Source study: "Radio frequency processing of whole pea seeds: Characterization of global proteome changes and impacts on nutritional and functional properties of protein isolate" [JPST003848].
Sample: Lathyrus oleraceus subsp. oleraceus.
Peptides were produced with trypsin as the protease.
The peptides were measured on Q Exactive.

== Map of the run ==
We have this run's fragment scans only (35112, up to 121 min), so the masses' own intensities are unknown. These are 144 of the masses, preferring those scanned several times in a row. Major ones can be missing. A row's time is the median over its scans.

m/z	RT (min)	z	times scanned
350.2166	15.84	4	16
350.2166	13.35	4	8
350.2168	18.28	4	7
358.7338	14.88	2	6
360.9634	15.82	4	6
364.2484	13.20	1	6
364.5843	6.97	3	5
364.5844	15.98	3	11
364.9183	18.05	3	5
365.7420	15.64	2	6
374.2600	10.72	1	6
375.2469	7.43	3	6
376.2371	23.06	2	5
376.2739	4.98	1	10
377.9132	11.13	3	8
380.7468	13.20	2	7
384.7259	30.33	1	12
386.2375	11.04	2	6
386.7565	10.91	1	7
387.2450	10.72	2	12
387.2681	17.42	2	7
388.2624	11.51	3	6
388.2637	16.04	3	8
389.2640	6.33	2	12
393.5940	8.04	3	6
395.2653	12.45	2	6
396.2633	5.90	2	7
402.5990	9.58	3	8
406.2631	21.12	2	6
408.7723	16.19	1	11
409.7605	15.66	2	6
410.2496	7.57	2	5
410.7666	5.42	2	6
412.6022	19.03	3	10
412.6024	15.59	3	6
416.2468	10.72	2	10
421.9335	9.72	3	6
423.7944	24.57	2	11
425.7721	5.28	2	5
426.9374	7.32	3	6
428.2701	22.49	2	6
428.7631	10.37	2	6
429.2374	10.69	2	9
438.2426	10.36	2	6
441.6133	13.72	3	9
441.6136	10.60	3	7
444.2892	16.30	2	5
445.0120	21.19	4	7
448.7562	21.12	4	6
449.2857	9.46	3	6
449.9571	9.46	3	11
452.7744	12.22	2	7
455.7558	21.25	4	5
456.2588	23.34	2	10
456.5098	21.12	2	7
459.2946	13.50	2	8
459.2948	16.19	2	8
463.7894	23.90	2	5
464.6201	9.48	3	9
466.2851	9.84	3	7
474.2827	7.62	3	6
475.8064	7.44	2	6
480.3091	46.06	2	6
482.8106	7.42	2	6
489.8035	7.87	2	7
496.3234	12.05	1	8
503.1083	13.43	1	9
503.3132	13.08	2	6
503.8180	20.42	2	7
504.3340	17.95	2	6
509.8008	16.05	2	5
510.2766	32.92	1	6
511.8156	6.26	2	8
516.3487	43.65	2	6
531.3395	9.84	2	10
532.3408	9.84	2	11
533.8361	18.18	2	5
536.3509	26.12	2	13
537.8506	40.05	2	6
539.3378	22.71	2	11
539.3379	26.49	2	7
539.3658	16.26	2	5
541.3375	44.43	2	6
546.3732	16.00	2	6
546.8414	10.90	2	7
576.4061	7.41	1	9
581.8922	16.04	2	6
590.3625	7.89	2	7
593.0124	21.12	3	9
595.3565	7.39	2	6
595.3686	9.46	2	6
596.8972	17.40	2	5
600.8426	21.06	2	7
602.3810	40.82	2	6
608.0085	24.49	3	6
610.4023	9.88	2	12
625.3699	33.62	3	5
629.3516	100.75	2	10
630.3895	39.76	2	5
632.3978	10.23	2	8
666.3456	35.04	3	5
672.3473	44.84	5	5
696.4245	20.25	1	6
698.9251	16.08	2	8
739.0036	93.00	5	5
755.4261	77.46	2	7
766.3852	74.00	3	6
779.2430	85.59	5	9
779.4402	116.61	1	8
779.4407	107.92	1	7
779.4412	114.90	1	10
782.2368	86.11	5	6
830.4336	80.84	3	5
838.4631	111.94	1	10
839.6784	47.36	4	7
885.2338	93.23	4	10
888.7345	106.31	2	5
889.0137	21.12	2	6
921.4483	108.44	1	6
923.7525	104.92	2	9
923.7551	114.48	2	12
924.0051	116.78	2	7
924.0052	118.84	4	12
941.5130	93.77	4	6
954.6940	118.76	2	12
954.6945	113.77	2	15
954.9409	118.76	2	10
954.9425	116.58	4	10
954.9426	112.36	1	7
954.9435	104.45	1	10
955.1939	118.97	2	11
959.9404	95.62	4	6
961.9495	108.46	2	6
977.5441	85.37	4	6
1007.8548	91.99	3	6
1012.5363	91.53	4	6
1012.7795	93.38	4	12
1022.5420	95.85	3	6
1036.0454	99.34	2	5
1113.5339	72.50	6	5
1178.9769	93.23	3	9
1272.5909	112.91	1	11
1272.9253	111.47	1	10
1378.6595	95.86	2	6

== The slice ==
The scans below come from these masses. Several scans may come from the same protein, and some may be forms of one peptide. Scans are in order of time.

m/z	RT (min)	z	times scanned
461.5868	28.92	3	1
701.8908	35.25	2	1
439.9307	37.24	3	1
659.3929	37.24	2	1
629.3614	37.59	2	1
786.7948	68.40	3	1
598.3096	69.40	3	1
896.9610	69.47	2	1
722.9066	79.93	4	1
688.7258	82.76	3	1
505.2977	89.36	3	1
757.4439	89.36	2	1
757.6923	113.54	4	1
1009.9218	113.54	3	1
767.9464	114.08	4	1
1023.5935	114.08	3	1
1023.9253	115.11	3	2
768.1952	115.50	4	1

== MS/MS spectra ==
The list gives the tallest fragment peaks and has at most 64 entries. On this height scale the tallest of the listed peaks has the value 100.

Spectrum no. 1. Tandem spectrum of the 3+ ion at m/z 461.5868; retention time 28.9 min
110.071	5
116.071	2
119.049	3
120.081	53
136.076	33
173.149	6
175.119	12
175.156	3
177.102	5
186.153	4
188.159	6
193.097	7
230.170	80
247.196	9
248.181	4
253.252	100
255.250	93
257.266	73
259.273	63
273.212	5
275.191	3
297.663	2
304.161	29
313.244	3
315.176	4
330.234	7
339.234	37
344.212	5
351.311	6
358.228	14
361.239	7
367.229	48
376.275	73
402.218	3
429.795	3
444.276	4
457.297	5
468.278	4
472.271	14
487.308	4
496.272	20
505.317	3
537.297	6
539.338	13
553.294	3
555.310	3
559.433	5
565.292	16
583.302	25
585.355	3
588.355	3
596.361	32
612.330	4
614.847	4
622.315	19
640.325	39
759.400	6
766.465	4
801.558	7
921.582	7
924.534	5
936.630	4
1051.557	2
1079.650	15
Leading candidate: (+229.16)-HESGFGYK(+229.16) [near certain, 99%]
Protein: Kunitz-type trypsin inhibitor-like 2 protein (KIW84_013201, A0A9D5GXS4) (or a close relative)
Fragment assignments: [(230.170, "tag ion"), (376.275, "y1"), (120.081, "F immonium"), (367.229, "b1"), (640.325, "b4"), (339.234, "a1"), (136.076, "Y immonium"), (596.361, "y3"), (583.302, "b3"), (496.272, "b2"), (622.315, "b4-H2O"), (565.292, "b3-H2O"), (539.338, "y2"), (110.071, "H immonium"), (612.330, "a4"), (468.278, "a2"), (555.310, "a3")]

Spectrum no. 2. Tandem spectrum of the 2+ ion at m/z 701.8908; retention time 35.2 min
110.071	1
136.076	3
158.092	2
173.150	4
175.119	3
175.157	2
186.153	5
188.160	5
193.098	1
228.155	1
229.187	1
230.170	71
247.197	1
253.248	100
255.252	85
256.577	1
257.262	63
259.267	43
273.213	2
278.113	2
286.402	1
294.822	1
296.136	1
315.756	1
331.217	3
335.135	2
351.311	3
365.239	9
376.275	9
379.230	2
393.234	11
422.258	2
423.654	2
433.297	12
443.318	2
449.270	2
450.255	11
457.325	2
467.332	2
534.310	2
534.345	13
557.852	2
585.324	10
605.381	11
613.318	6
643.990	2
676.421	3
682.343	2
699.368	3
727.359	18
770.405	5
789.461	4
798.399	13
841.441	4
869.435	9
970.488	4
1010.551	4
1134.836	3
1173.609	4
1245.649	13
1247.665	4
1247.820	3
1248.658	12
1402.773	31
Leading candidate: (+229.16)-YGYNAATGK(+229.16) [near certain, 99%]
Protein: RuBisCO large subunit-binding protein subunit beta, chloroplastic (P08927)
Fragment assignments: [(230.170, "tag ion"), (1402.773, "prec"), (727.359, "b4"), (798.399, "b5"), (534.345, "y3"), (433.297, "y2"), (393.234, "b1"), (450.255, "b2"), (605.381, "y4"), (585.324, "a3"), (869.435, "b6"), (376.275, "y1"), (365.239, "a1"), (613.318, "b3"), (770.405, "a5"), (1010.551, "y8"), (970.488, "b7"), (841.441, "a6"), (136.076, "Y immonium"), (676.421, "y5"), (699.368, "a4"), (335.135, "GYN internal"), (422.258, "a2")]

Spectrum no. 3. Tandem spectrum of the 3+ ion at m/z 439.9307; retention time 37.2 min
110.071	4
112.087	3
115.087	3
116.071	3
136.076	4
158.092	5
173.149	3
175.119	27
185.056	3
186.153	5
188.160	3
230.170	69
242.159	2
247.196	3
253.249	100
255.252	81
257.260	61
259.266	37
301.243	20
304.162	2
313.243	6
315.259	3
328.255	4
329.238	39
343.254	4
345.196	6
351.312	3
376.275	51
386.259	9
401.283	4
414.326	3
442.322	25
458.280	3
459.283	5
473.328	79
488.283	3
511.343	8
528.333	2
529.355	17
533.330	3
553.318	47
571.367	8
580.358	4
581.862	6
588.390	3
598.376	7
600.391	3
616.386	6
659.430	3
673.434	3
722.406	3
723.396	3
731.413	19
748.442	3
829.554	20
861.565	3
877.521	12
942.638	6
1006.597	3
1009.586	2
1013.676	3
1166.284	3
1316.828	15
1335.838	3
Leading candidate: (+229.16)-VLSSDNPK(+229.16) [near certain, 99%]
Protein: RuBisCO large subunit-binding protein subunit beta, chloroplastic (P08927)
Fragment assignments: [(473.328, "y2"), (230.170, "tag ion"), (376.275, "y1"), (329.238, "b1"), (442.322, "b2"), (301.243, "a1"), (731.413, "b5"), (529.355, "b3"), (511.343, "b3-H2O"), (598.376, "b4-H2O"), (616.386, "b4"), (414.326, "a2"), (588.390, "a4")]

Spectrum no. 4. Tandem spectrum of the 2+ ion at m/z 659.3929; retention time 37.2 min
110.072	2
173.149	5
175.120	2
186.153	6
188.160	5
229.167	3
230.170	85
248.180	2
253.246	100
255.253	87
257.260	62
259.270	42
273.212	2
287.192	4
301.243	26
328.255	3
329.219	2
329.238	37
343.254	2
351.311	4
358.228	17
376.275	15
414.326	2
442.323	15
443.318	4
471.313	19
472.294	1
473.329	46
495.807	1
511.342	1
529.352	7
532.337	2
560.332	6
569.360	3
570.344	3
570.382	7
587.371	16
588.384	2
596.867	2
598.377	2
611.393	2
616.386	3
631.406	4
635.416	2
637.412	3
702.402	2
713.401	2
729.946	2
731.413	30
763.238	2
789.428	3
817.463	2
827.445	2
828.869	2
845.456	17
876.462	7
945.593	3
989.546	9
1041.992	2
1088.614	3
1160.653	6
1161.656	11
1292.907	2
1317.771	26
The same neutral mass as scan 3, at another charge and at about the same time. The peaks in common include that scan's b1, b2, b3, b4, b5, y1 and y2.
Leading candidate: (+229.16)-VLSSDNPK(+229.16) [near certain, 99%]
Protein: RuBisCO large subunit-binding protein subunit beta, chloroplastic (P08927)
Fragment assignments: [(230.170, "tag ion"), (473.329, "y2"), (329.238, "b1"), (731.413, "b5"), (301.243, "a1"), (1317.771, "prec"), (845.456, "b6"), (587.371, "y3"), (376.275, "y1"), (442.323, "b2"), (989.546, "y7"), (876.462, "y6"), (529.352, "b3"), (616.386, "b4"), (789.428, "y5"), (570.344, "y3-NH3"), (569.360, "y3-H2O"), (827.445, "b6-H2O"), (817.463, "a6"), (702.402, "y4"), (414.326, "a2"), (598.377, "b4-H2O"), (713.401, "b5-H2O"), (511.342, "b3-H2O")]

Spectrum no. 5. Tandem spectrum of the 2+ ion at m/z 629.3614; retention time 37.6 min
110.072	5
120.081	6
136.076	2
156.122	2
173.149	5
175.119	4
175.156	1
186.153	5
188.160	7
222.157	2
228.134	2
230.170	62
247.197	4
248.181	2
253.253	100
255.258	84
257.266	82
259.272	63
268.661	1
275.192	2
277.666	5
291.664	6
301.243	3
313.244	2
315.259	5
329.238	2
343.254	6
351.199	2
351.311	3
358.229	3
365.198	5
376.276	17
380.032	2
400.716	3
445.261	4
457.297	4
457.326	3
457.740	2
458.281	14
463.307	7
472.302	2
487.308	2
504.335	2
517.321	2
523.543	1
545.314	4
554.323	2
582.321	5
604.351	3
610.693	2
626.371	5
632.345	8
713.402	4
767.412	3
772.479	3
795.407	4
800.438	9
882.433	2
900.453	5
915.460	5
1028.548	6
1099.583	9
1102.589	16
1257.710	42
Leading candidate: (+229.16)-LDSSYSK(+229.16) [very likely, 90%]
Protein: Fasciclin-like arabinogalactan protein 10 (KIW84_033783, A0A9D4XWT6)
Fragment assignments: [(230.170, "tag ion"), (1257.710, "prec"), (376.276, "y1"), (458.281, "b2"), (800.438, "y5"), (632.345, "b4"), (463.307, "y2"), (343.254, "b1"), (626.371, "y3"), (315.259, "a1"), (915.460, "y6"), (795.407, "b5"), (545.314, "b3"), (713.402, "y4"), (767.412, "a5"), (604.351, "a4"), (882.433, "b6"), (517.321, "a3"), (136.076, "Y immonium")]

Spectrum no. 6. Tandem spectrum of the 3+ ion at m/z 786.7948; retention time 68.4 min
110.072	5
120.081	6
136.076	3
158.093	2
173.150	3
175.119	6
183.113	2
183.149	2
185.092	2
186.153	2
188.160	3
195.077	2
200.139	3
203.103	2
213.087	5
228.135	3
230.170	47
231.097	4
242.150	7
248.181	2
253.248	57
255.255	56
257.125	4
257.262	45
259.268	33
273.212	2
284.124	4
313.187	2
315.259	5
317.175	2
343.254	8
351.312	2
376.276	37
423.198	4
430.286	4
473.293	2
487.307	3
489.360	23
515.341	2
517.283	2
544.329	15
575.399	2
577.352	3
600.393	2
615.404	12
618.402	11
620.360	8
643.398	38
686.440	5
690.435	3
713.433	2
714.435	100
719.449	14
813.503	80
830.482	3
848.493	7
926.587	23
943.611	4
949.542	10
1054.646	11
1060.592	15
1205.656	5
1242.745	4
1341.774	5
Leading candidate: (+229.16)-LSGGVAVIQVGAQTETELK(+229.16) [near certain, 99%]
Protein: RuBisCO large subunit-binding protein subunit beta, chloroplastic (P08927)
Fragment assignments: [(714.435, "b6"), (813.503, "b7"), (230.170, "tag ion"), (643.398, "b5"), (376.276, "y1"), (489.360, "y2"), (926.587, "b8"), (544.329, "b4"), (719.449, "y4"), (615.404, "a5"), (1054.646, "b9"), (618.402, "y3"), (949.542, "y6"), (343.254, "b1"), (848.493, "y5"), (242.150, "IQ internal"), (686.440, "a6"), (213.087, "TE-H2O internal"), (1205.656, "y9"), (315.259, "a1"), (257.125, "GAQ internal"), (430.286, "b2"), (231.097, "TE internal"), (830.482, "y5-H2O"), (487.307, "b3"), (200.139, "QV-CO internal"), (228.135, "QV internal"), (600.393, "y3-H2O"), (203.103, "TE-CO internal")]

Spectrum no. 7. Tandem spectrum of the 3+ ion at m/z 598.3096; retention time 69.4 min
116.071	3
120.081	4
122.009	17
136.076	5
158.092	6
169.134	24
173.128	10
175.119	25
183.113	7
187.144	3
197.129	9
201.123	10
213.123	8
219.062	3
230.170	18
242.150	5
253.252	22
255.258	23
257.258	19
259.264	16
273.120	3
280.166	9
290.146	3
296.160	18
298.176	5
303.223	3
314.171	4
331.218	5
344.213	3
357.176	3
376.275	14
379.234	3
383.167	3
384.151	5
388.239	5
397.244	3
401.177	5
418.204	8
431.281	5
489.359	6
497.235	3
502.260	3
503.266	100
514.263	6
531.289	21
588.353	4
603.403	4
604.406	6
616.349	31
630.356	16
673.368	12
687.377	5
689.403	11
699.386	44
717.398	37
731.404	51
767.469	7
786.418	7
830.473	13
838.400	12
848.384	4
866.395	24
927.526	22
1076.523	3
Leading candidate: [+229.1629]-TGDLTC[+45.9877]PVTVLQDR [very likely, 90%]
Protein: Kunitz-type trypsin inhibitor-like 2 protein (KIW84_013201, A0A9D5GXS4) (or a close relative)
Fragment assignments: [(503.266, "b3"), (731.404, "y6"), (699.386, "b5-H2O"), (717.398, "b5"), (616.349, "b4"), (175.119, "y1"), (169.134, "PV-CO internal"), (866.395, "b6"), (927.526, "y8"), (531.289, "y4"), (230.170, "tag ion"), (630.356, "y5"), (830.473, "y7"), (838.400, "a6"), (689.403, "a5"), (173.128, "VT-CO internal"), (201.123, "VT internal"), (197.129, "PV internal"), (280.166, "PVT-H2O internal"), (418.204, "y3"), (183.113, "VT-H2O internal"), (158.092, "y1-NH3"), (514.263, "y4-NH3"), (242.150, "LQ internal"), (331.218, "b1"), (401.177, "y3-NH3"), (388.239, "b2"), (298.176, "PVT internal"), (588.353, "a4"), (848.384, "b6-H2O"), (273.120, "y2-NH3"), (290.146, "y2"), (357.176, "LQD internal"), (1076.523, "y9"), (397.244, "PVTV internal"), (303.223, "a1")]

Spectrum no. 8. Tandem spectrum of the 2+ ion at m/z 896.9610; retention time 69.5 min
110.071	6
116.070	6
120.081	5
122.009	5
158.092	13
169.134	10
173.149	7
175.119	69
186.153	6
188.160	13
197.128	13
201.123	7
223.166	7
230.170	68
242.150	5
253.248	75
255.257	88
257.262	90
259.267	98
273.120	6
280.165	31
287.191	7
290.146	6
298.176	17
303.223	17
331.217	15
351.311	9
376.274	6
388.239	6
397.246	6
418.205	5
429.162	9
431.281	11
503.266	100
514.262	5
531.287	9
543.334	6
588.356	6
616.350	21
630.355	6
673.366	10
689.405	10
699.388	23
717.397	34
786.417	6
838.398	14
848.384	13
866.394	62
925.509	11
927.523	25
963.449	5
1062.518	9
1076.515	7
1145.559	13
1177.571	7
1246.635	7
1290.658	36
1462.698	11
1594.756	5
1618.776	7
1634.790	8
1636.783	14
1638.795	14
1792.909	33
Same neutral mass as scan 7, in a different charge state and at about the same time. Recurring here: that scan's b6, y1, y2, y3, y4, y5, y8 and y9.
Leading candidate: [+229.1629]-TGDLTC[+45.9877]PVTVLQDR [very likely, 90%]
Protein: Kunitz-type trypsin inhibitor-like 2 protein (KIW84_013201, A0A9D5GXS4) (or a close relative)
Fragment assignments: [(503.266, "b3"), (175.119, "y1"), (230.170, "tag ion"), (866.394, "b6"), (1290.658, "y11"), (717.397, "b5"), (1792.909, "prec"), (280.165, "PVT-H2O internal"), (927.523, "y8"), (699.388, "b5-H2O"), (616.350, "b4"), (298.176, "PVT internal"), (303.223, "a1"), (331.217, "b1"), (838.398, "a6"), (197.128, "PV internal"), (1145.559, "b9-H2O"), (158.092, "y1-NH3"), (848.384, "b6-H2O"), (1462.698, "y13"), (689.405, "a5"), (169.134, "PV-CO internal"), (1062.518, "b8"), (531.287, "y4"), (1177.571, "y10"), (201.123, "VT internal"), (1076.515, "y9"), (273.120, "y2-NH3"), (397.246, "PVTV internal"), (630.355, "y5"), (388.239, "b2"), (290.146, "y2"), (588.356, "a4"), (963.449, "b7"), (242.150, "LQ internal"), (514.262, "y4-NH3"), (418.205, "y3")]

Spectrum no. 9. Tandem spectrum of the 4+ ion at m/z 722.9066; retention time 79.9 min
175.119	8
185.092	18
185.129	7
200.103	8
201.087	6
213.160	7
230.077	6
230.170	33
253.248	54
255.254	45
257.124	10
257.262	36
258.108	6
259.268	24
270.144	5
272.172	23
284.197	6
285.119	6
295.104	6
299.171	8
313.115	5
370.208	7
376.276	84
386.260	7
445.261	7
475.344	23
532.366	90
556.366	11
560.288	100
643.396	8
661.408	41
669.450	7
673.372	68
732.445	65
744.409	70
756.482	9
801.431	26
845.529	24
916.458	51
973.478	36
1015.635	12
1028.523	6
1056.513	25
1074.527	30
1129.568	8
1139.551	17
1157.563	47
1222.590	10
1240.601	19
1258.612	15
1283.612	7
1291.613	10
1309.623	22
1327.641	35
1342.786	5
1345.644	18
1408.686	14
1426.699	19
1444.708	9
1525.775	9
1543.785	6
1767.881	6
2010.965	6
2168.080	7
Leading candidate: (+229.16)-TNDLAGDGTTTSVVLAQGLIAEGVK(+229.16) [near certain, 99%]
Protein: RuBisCO large subunit-binding protein subunit beta, chloroplastic (P08927)
Fragment assignments: [(560.288, "b3"), (532.366, "y3"), (376.276, "y1"), (744.409, "b5"), (673.372, "b4"), (732.445, "y5"), (916.458, "b7"), (1157.563, "b10-H2O"), (661.408, "y4"), (973.478, "b8"), (230.170, "tag ion"), (1074.527, "b9"), (801.431, "b6"), (1056.513, "b9-H2O"), (845.529, "y6"), (475.344, "y2"), (1345.644, "b12-H2O"), (1258.612, "b11-H2O"), (1015.635, "y8"), (257.124, "AQG internal"), (1444.708, "b13-H2O"), (200.103, "AQ internal"), (643.396, "y4-H2O"), (299.171, "QGL internal"), (213.160, "VL internal"), (445.261, "b2"), (185.129, "LA internal"), (370.208, "LAQG internal"), (230.077, "ND internal"), (284.197, "VLA internal"), (201.087, "AE internal"), (1543.785, "b14-H2O"), (258.108, "AEG internal")]

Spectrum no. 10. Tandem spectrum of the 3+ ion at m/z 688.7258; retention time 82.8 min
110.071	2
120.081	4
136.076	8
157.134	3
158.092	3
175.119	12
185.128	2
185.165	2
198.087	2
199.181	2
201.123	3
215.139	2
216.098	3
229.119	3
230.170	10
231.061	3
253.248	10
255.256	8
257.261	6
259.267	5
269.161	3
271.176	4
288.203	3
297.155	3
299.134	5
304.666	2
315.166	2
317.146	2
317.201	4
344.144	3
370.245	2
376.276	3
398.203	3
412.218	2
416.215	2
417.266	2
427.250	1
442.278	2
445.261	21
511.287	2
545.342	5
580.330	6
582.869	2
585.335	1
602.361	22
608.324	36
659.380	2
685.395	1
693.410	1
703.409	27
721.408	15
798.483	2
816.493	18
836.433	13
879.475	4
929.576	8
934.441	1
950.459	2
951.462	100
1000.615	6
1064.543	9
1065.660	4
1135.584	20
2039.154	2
Leading candidate: (+229.16)-SQYLDDIAILTGGTVIR [near certain, 99%]
Protein: RuBisCO large subunit-binding protein subunit beta, chloroplastic (P08927)
Fragment assignments: [(951.462, "b6"), (608.324, "b3"), (703.409, "y7"), (602.361, "y6"), (445.261, "b2"), (1135.584, "b8"), (816.493, "y8"), (721.408, "b4"), (836.433, "b5"), (175.119, "y1"), (230.170, "tag ion"), (1064.543, "b7"), (929.576, "y9"), (136.076, "Y immonium"), (1000.615, "y10"), (580.330, "a3"), (545.342, "y5"), (317.201, "b1"), (271.176, "y2-NH3"), (216.098, "TGG internal"), (344.144, "LDD internal"), (201.123, "TV internal"), (157.134, "IA-CO internal"), (229.119, "LD internal"), (288.203, "y2"), (231.061, "DD internal"), (158.092, "y1-NH3"), (315.166, "GGTV internal"), (798.483, "y8-H2O"), (215.139, "LT internal"), (417.266, "a2"), (185.128, "IA internal"), (198.087, "TGG-H2O internal"), (317.146, "TGGT internal"), (370.245, "y3-NH3"), (427.250, "b2-H2O"), (693.410, "a4"), (685.395, "y7-H2O"), (585.335, "y6-NH3"), (934.441, "b6-NH3")]

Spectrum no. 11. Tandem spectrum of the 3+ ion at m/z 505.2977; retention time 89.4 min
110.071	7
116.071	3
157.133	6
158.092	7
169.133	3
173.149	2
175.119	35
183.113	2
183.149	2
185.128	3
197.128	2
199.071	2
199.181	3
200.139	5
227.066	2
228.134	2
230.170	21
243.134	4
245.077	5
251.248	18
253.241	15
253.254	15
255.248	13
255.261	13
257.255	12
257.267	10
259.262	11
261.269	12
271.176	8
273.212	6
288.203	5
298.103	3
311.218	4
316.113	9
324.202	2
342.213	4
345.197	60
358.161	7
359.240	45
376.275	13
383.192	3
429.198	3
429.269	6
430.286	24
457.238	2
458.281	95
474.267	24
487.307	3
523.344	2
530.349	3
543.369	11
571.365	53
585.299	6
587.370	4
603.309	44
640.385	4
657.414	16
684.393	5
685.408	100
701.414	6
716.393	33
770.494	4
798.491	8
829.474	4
Leading candidate: (+229.16)-DLINILEDAIR [near certain, 99%]
Protein: RuBisCO large subunit-binding protein subunit beta, chloroplastic (P08927)
Fragment assignments: [(685.408, "b4"), (458.281, "b2"), (345.197, "b1"), (571.365, "b3"), (359.240, "y3"), (603.309, "y5"), (175.119, "y1"), (716.393, "y6"), (430.286, "a2"), (474.267, "y4"), (230.170, "tag ion"), (657.414, "a4"), (543.369, "a3"), (316.113, "EDA internal"), (798.491, "b5"), (271.176, "y2-NH3"), (358.161, "LED internal"), (158.092, "y1-NH3"), (585.299, "y5-H2O"), (157.133, "AI-CO internal"), (288.203, "y2"), (245.077, "ED internal"), (200.139, "IN-CO internal"), (770.494, "a5"), (829.474, "y7"), (342.213, "y3-NH3"), (243.134, "LE internal"), (185.128, "AI internal"), (298.103, "EDA-H2O internal"), (429.198, "LEDA internal"), (227.066, "ED-H2O internal"), (228.134, "IN internal"), (457.238, "y4-NH3")]

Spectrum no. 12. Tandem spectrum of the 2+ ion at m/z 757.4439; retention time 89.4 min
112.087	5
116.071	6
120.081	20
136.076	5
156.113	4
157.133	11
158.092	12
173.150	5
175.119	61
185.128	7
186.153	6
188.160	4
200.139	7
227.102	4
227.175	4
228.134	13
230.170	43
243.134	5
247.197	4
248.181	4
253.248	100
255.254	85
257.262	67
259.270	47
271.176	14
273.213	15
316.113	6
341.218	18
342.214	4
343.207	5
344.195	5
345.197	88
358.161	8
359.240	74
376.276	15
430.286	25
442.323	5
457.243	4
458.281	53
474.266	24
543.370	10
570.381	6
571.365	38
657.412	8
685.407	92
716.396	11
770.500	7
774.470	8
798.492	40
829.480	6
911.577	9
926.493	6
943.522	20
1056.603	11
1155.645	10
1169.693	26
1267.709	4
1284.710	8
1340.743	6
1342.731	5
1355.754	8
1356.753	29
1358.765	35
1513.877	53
Same neutral mass as scan 11, at another charge and at about the same time. The peaks in common include scan 11's b3, b4, b5, y1, y3, y4, y6 and y7.
Leading candidate: (+229.16)-DLINILEDAIR [near certain, 99%]
Protein: RuBisCO large subunit-binding protein subunit beta, chloroplastic (P08927)
Fragment assignments: [(685.407, "b4"), (345.197, "b1"), (359.240, "y3"), (175.119, "y1"), (458.281, "b2"), (1513.877, "prec"), (230.170, "tag ion"), (798.492, "b5"), (571.365, "b3"), (1169.693, "y10"), (430.286, "a2"), (474.266, "y4"), (943.522, "y8"), (341.218, "LIN internal"), (271.176, "y2-NH3"), (228.134, "IN internal"), (158.092, "y1-NH3"), (716.396, "y6"), (1056.603, "y9"), (157.133, "AI-CO internal"), (543.370, "a3"), (1155.645, "b8"), (911.577, "b6"), (358.161, "LED internal"), (657.412, "a4"), (200.139, "IN-CO internal"), (770.500, "a5"), (185.128, "AI internal"), (316.113, "EDA internal"), (829.480, "y7"), (926.493, "y8-NH3"), (243.134, "LE internal"), (112.087, "R-NH3 immonium"), (227.175, "LI internal"), (457.243, "y4-NH3"), (342.214, "y3-NH3")]

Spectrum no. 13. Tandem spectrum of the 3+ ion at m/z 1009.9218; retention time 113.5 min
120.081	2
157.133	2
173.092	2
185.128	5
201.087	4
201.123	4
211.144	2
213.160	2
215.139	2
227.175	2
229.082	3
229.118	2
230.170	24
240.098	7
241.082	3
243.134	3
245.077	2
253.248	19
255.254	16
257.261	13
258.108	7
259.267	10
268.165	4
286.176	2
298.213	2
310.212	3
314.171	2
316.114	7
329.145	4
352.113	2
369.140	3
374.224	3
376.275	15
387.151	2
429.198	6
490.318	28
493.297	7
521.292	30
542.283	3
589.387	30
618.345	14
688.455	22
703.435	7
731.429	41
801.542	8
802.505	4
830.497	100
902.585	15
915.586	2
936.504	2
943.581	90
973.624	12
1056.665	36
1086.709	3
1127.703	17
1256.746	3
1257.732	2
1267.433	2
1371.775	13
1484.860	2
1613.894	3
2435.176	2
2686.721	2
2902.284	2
Leading candidate: (+229.16)-SGFPIVIIAEDIEQEALATLVVNK(+229.16) [near certain, 99%]
Protein: RuBisCO large subunit-binding protein subunit beta, chloroplastic (P08927)
Fragment assignments: [(830.497, "b6"), (943.581, "b7"), (731.429, "b5"), (1056.665, "b8"), (521.292, "b3"), (589.387, "y3"), (490.318, "y2"), (230.170, "tag ion"), (688.455, "y4"), (1127.703, "b9"), (376.275, "y1"), (902.585, "y6"), (618.345, "b4"), (1371.775, "b11"), (973.624, "y7"), (801.542, "y5"), (493.297, "a3"), (258.108, "EQ internal"), (240.098, "EQ-H2O internal"), (703.435, "a5"), (316.114, "AED internal"), (429.198, "IAED internal"), (185.128, "IA internal"), (329.145, "QEA internal"), (268.165, "LAT-H2O internal"), (201.123, "DI-CO internal"), (802.505, "a6"), (201.087, "AE internal"), (1086.709, "y8"), (243.134, "IE internal"), (374.224, "b2"), (1256.746, "b10"), (369.140, "EQE-H2O internal"), (1613.894, "b13"), (310.212, "PIV internal"), (1484.860, "b12"), (229.118, "DI internal"), (173.092, "AT internal"), (215.139, "TL internal"), (915.586, "a7"), (157.133, "IA-CO internal"), (213.160, "IV internal"), (286.176, "LAT internal"), (227.175, "II internal"), (211.144, "PI internal"), (387.151, "EQE internal"), (314.171, "IAE internal"), (245.077, "ED internal"), (120.081, "F immonium"), (298.213, "IIA internal")]

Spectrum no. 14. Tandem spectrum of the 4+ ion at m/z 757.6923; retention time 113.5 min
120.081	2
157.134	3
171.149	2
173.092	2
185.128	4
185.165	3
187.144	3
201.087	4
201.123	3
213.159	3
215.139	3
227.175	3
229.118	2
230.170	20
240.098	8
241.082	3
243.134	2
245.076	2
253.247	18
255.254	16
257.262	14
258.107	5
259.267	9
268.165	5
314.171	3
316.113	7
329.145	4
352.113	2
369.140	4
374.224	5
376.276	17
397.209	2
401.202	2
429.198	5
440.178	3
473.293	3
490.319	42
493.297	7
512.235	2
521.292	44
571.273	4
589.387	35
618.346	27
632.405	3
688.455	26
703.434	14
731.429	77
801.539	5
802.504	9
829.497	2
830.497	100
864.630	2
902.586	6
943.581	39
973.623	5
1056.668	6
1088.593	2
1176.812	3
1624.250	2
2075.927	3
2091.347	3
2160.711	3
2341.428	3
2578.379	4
Same neutral mass as scan 13, in a different charge state and at about the same time. The peaks in common include that scan's b8, y1, y2, y3, y4, y5, y6 and y7.
Leading candidate: (+229.16)-SGFPIVIIAEDIEQEALATLVVNK(+229.16) [near certain, 99%]
Protein: RuBisCO large subunit-binding protein subunit beta, chloroplastic (P08927)
Fragment assignments: [(830.497, "b6"), (731.429, "b5"), (521.292, "b3"), (490.319, "y2"), (943.581, "b7"), (589.387, "y3"), (618.346, "b4"), (688.455, "y4"), (230.170, "tag ion"), (376.276, "y1"), (703.434, "a5"), (802.504, "a6"), (240.098, "EQ-H2O internal"), (316.113, "AED internal"), (493.297, "a3"), (902.586, "y6"), (1056.668, "b8"), (258.107, "EQ internal"), (973.623, "y7"), (429.198, "IAED internal"), (374.224, "b2"), (801.539, "y5"), (201.087, "AE internal"), (329.145, "QEA internal"), (185.128, "IA internal"), (185.165, "IV-CO internal"), (227.175, "II internal"), (473.293, "y2-NH3"), (201.123, "DI-CO internal"), (213.159, "IV internal"), (215.139, "TL internal"), (314.171, "IAE internal"), (157.134, "IA-CO internal"), (187.144, "TL-CO internal"), (245.076, "ED internal"), (229.118, "DI internal"), (120.081, "F immonium"), (173.092, "AT internal"), (243.134, "IE internal")]

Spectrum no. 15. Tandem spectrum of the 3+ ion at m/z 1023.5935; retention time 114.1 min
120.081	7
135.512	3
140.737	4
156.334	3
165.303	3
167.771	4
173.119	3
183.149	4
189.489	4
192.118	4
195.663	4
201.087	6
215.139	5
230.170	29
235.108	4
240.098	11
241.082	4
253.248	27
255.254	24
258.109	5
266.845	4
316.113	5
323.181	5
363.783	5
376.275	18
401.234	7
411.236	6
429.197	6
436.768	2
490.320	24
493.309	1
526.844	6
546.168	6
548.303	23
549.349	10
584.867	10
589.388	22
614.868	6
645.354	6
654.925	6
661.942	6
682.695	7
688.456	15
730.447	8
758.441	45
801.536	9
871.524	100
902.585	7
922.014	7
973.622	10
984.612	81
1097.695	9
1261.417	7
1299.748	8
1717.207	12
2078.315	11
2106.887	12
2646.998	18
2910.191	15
Leading candidate: (+229.16)-NGFPILIIAEDIEQEALATLVVNK(+229.16) [near certain, 99%]
Protein: a variant or close relative of RuBisCO large subunit-binding protein subunit beta, chloroplastic (P08927)
Fragment assignments: [(871.524, "b6"), (984.612, "b7"), (758.441, "b5"), (230.170, "tag ion"), (490.320, "y2"), (548.303, "b3"), (589.388, "y3"), (376.275, "y1"), (688.456, "y4"), (240.098, "EQ-H2O internal"), (973.622, "y7"), (801.536, "y5"), (1097.695, "b8"), (730.447, "a5"), (902.585, "y6"), (401.234, "b2"), (120.081, "F immonium"), (429.197, "IAED internal"), (645.354, "b4"), (201.087, "AE internal"), (215.139, "TL internal"), (316.113, "AED internal"), (258.109, "EQ internal")]

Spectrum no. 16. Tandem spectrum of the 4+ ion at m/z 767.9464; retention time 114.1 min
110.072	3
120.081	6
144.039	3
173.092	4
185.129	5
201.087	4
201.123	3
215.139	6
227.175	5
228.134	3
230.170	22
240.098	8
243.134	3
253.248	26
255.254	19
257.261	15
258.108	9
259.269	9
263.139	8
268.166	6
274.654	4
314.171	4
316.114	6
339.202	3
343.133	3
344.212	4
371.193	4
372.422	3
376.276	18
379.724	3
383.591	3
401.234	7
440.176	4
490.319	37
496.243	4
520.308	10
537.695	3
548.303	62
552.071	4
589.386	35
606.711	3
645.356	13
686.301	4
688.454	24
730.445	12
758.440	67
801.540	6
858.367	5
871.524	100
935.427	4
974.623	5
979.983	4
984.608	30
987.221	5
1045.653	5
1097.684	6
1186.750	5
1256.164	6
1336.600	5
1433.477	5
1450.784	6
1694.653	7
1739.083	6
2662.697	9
Same neutral mass as scan 15, in a different charge state and at about the same time. The peaks in common include scan 15's b6, b7, b8, y1, y2, y3, y4 and y5.
Leading candidate: (+229.16)-NGFPILIIAEDIEQEALATLVVNK(+229.16) [near certain, 99%]
Protein: a variant or close relative of RuBisCO large subunit-binding protein subunit beta, chloroplastic (P08927)
Fragment assignments: [(871.524, "b6"), (758.440, "b5"), (548.303, "b3"), (490.319, "y2"), (589.386, "y3"), (984.608, "b7"), (688.454, "y4"), (230.170, "tag ion"), (376.276, "y1"), (645.356, "b4"), (730.445, "a5"), (520.308, "a3"), (258.108, "EQ internal"), (240.098, "EQ-H2O internal"), (401.234, "b2"), (120.081, "F immonium"), (316.114, "AED internal"), (1097.684, "b8"), (215.139, "TL internal"), (801.540, "y5"), (227.175, "IL internal"), (185.129, "IA internal"), (314.171, "IAE internal"), (371.193, "IEQ internal"), (344.212, "b1"), (201.087, "AE internal"), (173.092, "AT internal"), (243.134, "IE internal")]

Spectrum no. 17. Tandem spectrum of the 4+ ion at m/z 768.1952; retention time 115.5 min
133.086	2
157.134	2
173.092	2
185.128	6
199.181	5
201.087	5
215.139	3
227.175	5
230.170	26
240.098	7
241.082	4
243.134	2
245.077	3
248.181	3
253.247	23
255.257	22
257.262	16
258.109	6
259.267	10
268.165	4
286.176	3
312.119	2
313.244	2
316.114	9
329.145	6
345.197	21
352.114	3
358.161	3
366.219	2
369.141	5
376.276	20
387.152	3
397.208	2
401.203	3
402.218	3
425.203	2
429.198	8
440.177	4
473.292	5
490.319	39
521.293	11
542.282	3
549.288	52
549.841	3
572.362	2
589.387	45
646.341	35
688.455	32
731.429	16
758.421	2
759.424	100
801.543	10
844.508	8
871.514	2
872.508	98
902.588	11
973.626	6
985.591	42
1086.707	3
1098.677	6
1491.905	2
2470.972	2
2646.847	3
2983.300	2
Compared with scan 15, the neutral mass is about 0.99 Da heavier. The peaks in common include scan 15's y1, y2, y3, y4, y5, y6 and y7. Shifted by that mass: that scan's b2 to 402.218, b3 to 549.288, b4 to 646.341, b5 to 759.424, b6 to 872.508.
Leading candidate: (+229.16)-N(+0.98)GFPILIIAEDIEQEALATLVVNK(+229.16) [near certain, 99%]
Protein: a variant or close relative of RuBisCO large subunit-binding protein subunit beta, chloroplastic (P08927)
Fragment assignments: [(759.424, "b5"), (872.508, "b6"), (549.288, "b3"), (589.387, "y3"), (985.591, "b7"), (490.319, "y2"), (646.341, "b4"), (688.455, "y4"), (230.170, "tag ion"), (345.197, "b1"), (376.276, "y1"), (731.429, "a5"), (902.588, "y6"), (521.293, "a3"), (801.543, "y5"), (316.114, "AED internal"), (844.508, "a6"), (429.198, "IAED internal"), (240.098, "EQ-H2O internal"), (258.109, "EQ internal"), (329.145, "QEA internal"), (973.626, "y7"), (1098.677, "b8"), (185.128, "IA internal"), (227.175, "IL internal"), (201.087, "AE internal"), (473.292, "y2-NH3"), (369.141, "EQE-H2O internal"), (199.181, "IL-CO internal"), (268.165, "LAT-H2O internal"), (215.139, "TL internal"), (245.077, "ED internal"), (402.218, "b2"), (286.176, "LAT internal"), (358.161, "EDI internal"), (387.152, "EQE internal"), (1086.707, "y8"), (173.092, "AT internal"), (157.134, "IA-CO internal"), (243.134, "IE internal"), (572.362, "y3-NH3")]

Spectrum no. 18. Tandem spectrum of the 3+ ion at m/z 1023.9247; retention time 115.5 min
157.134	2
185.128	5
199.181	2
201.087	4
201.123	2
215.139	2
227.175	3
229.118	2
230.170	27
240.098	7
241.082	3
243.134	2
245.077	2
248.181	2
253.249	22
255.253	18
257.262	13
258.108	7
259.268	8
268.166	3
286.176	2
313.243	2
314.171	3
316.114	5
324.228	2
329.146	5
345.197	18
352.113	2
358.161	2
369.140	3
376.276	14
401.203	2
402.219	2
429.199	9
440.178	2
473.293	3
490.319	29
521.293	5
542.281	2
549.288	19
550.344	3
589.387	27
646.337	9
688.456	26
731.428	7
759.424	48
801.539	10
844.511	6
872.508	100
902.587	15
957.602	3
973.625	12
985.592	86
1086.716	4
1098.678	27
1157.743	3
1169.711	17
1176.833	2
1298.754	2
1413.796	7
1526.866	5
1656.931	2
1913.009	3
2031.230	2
Same neutral mass as scan 17, at another charge and at about the same time. Shared peaks include that scan's y1, y2, y3, y4, y5, y6, y7 and y8.
Leading candidate: (+229.16)-N(+0.98)GFPILIIAEDIEQEALATLVVNK(+229.16) [near certain, 99%]
Protein: a variant or close relative of RuBisCO large subunit-binding protein subunit beta, chloroplastic (P08927)
Fragment assignments: [(872.508, "b6"), (985.592, "b7"), (759.424, "b5"), (490.319, "y2"), (589.387, "y3"), (1098.678, "b8"), (230.170, "tag ion"), (688.456, "y4"), (549.288, "b3"), (345.197, "b1"), (1169.711, "b9"), (902.587, "y6"), (376.276, "y1"), (973.625, "y7"), (801.539, "y5"), (646.337, "b4"), (429.199, "IAED internal"), (240.098, "EQ-H2O internal"), (731.428, "a5"), (258.108, "EQ internal"), (844.511, "a6"), (521.293, "a3"), (316.114, "AED internal"), (1526.866, "b12"), (185.128, "IA internal"), (329.146, "QEA internal"), (1086.716, "y8"), (201.087, "AE internal"), (1913.009, "b15"), (268.166, "LAT-H2O internal"), (957.602, "a7"), (473.293, "y2-NH3"), (314.171, "IAE internal"), (227.175, "IL internal"), (1157.743, "y9"), (215.139, "TL internal"), (201.123, "DI-CO internal"), (229.118, "DI internal"), (243.134, "IE internal"), (358.161, "EDI internal"), (402.219, "b2"), (286.176, "LAT internal"), (324.228, "PIL internal"), (1298.754, "b10"), (157.134, "IA-CO internal"), (245.077, "ED internal"), (199.181, "IL-CO internal")]

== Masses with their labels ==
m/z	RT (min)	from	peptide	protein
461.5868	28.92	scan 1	(+229.16)-HESGFGYK(+229.16)	Kunitz-type trypsin inhibitor-like 2 protein (A0A9D5GXS4) (or a close relative)
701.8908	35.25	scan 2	(+229.16)-YGYNAATGK(+229.16)	RuBisCO large subunit-binding protein subunit beta, chloroplastic (P08927)
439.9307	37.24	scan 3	(+229.16)-VLSSDNPK(+229.16)	RuBisCO large subunit-binding protein subunit beta, chloroplastic (P08927)
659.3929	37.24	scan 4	(+229.16)-VLSSDNPK(+229.16)	RuBisCO large subunit-binding protein subunit beta, chloroplastic (P08927)
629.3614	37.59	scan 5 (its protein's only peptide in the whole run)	(+229.16)-LDSSYSK(+229.16)	Fasciclin-like arabinogalactan protein 10 (A0A9D4XWT6) (rests on one peptide)
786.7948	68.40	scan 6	(+229.16)-LSGGVAVIQVGAQTETELK(+229.16)	RuBisCO large subunit-binding protein subunit beta, chloroplastic (P08927)
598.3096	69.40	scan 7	[+229.1629]-TGDLTC[+45.9877]PVTVLQDR	Kunitz-type trypsin inhibitor-like 2 protein (A0A9D5GXS4) (or a close relative)
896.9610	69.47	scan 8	[+229.1629]-TGDLTC[+45.9877]PVTVLQDR	Kunitz-type trypsin inhibitor-like 2 protein (A0A9D5GXS4) (or a close relative)
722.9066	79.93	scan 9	(+229.16)-TNDLAGDGTTTSVVLAQGLIAEGVK(+229.16)	RuBisCO large subunit-binding protein subunit beta, chloroplastic (P08927)
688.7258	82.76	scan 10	(+229.16)-SQYLDDIAILTGGTVIR	RuBisCO large subunit-binding protein subunit beta, chloroplastic (P08927)
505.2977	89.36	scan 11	(+229.16)-DLINILEDAIR	RuBisCO large subunit-binding protein subunit beta, chloroplastic (P08927)
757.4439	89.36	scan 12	(+229.16)-DLINILEDAIR	RuBisCO large subunit-binding protein subunit beta, chloroplastic (P08927)
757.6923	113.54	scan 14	(+229.16)-SGFPIVIIAEDIEQEALATLVVNK(+229.16)	RuBisCO large subunit-binding protein subunit beta, chloroplastic (P08927)
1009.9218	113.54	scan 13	(+229.16)-SGFPIVIIAEDIEQEALATLVVNK(+229.16)	RuBisCO large subunit-binding protein subunit beta, chloroplastic (P08927)
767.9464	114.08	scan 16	(+229.16)-NGFPILIIAEDIEQEALATLVVNK(+229.16)	a variant or close relative of RuBisCO large subunit-binding protein subunit beta, chloroplastic (P08927)
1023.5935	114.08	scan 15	(+229.16)-NGFPILIIAEDIEQEALATLVVNK(+229.16)	a variant or close relative of RuBisCO large subunit-binding protein subunit beta, chloroplastic (P08927)
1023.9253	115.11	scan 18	(+229.16)-N(+0.98)GFPILIIAEDIEQEALATLVVNK(+229.16)	a variant or close relative of RuBisCO large subunit-binding protein subunit beta, chloroplastic (P08927)
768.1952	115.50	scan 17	(+229.16)-N(+0.98)GFPILIIAEDIEQEALATLVVNK(+229.16)	a variant or close relative of RuBisCO large subunit-binding protein subunit beta, chloroplastic (P08927)

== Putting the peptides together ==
- Scans 1, 7 and 8: 2 peptides of Kunitz-type trypsin inhibitor-like 2 protein (KIW84_013201, A0A9D5GXS4). These scans cover residues 65-78 and 157-164 of its 217 residues. Each could also come from a close relative.
- Scans 2, 3, 4, 6, 9, 10, 11, 12, 13, 14, 15, 16, 17 and 18: 8 peptides of RuBisCO large subunit-binding protein subunit beta, chloroplastic (P08927) or of its close relatives.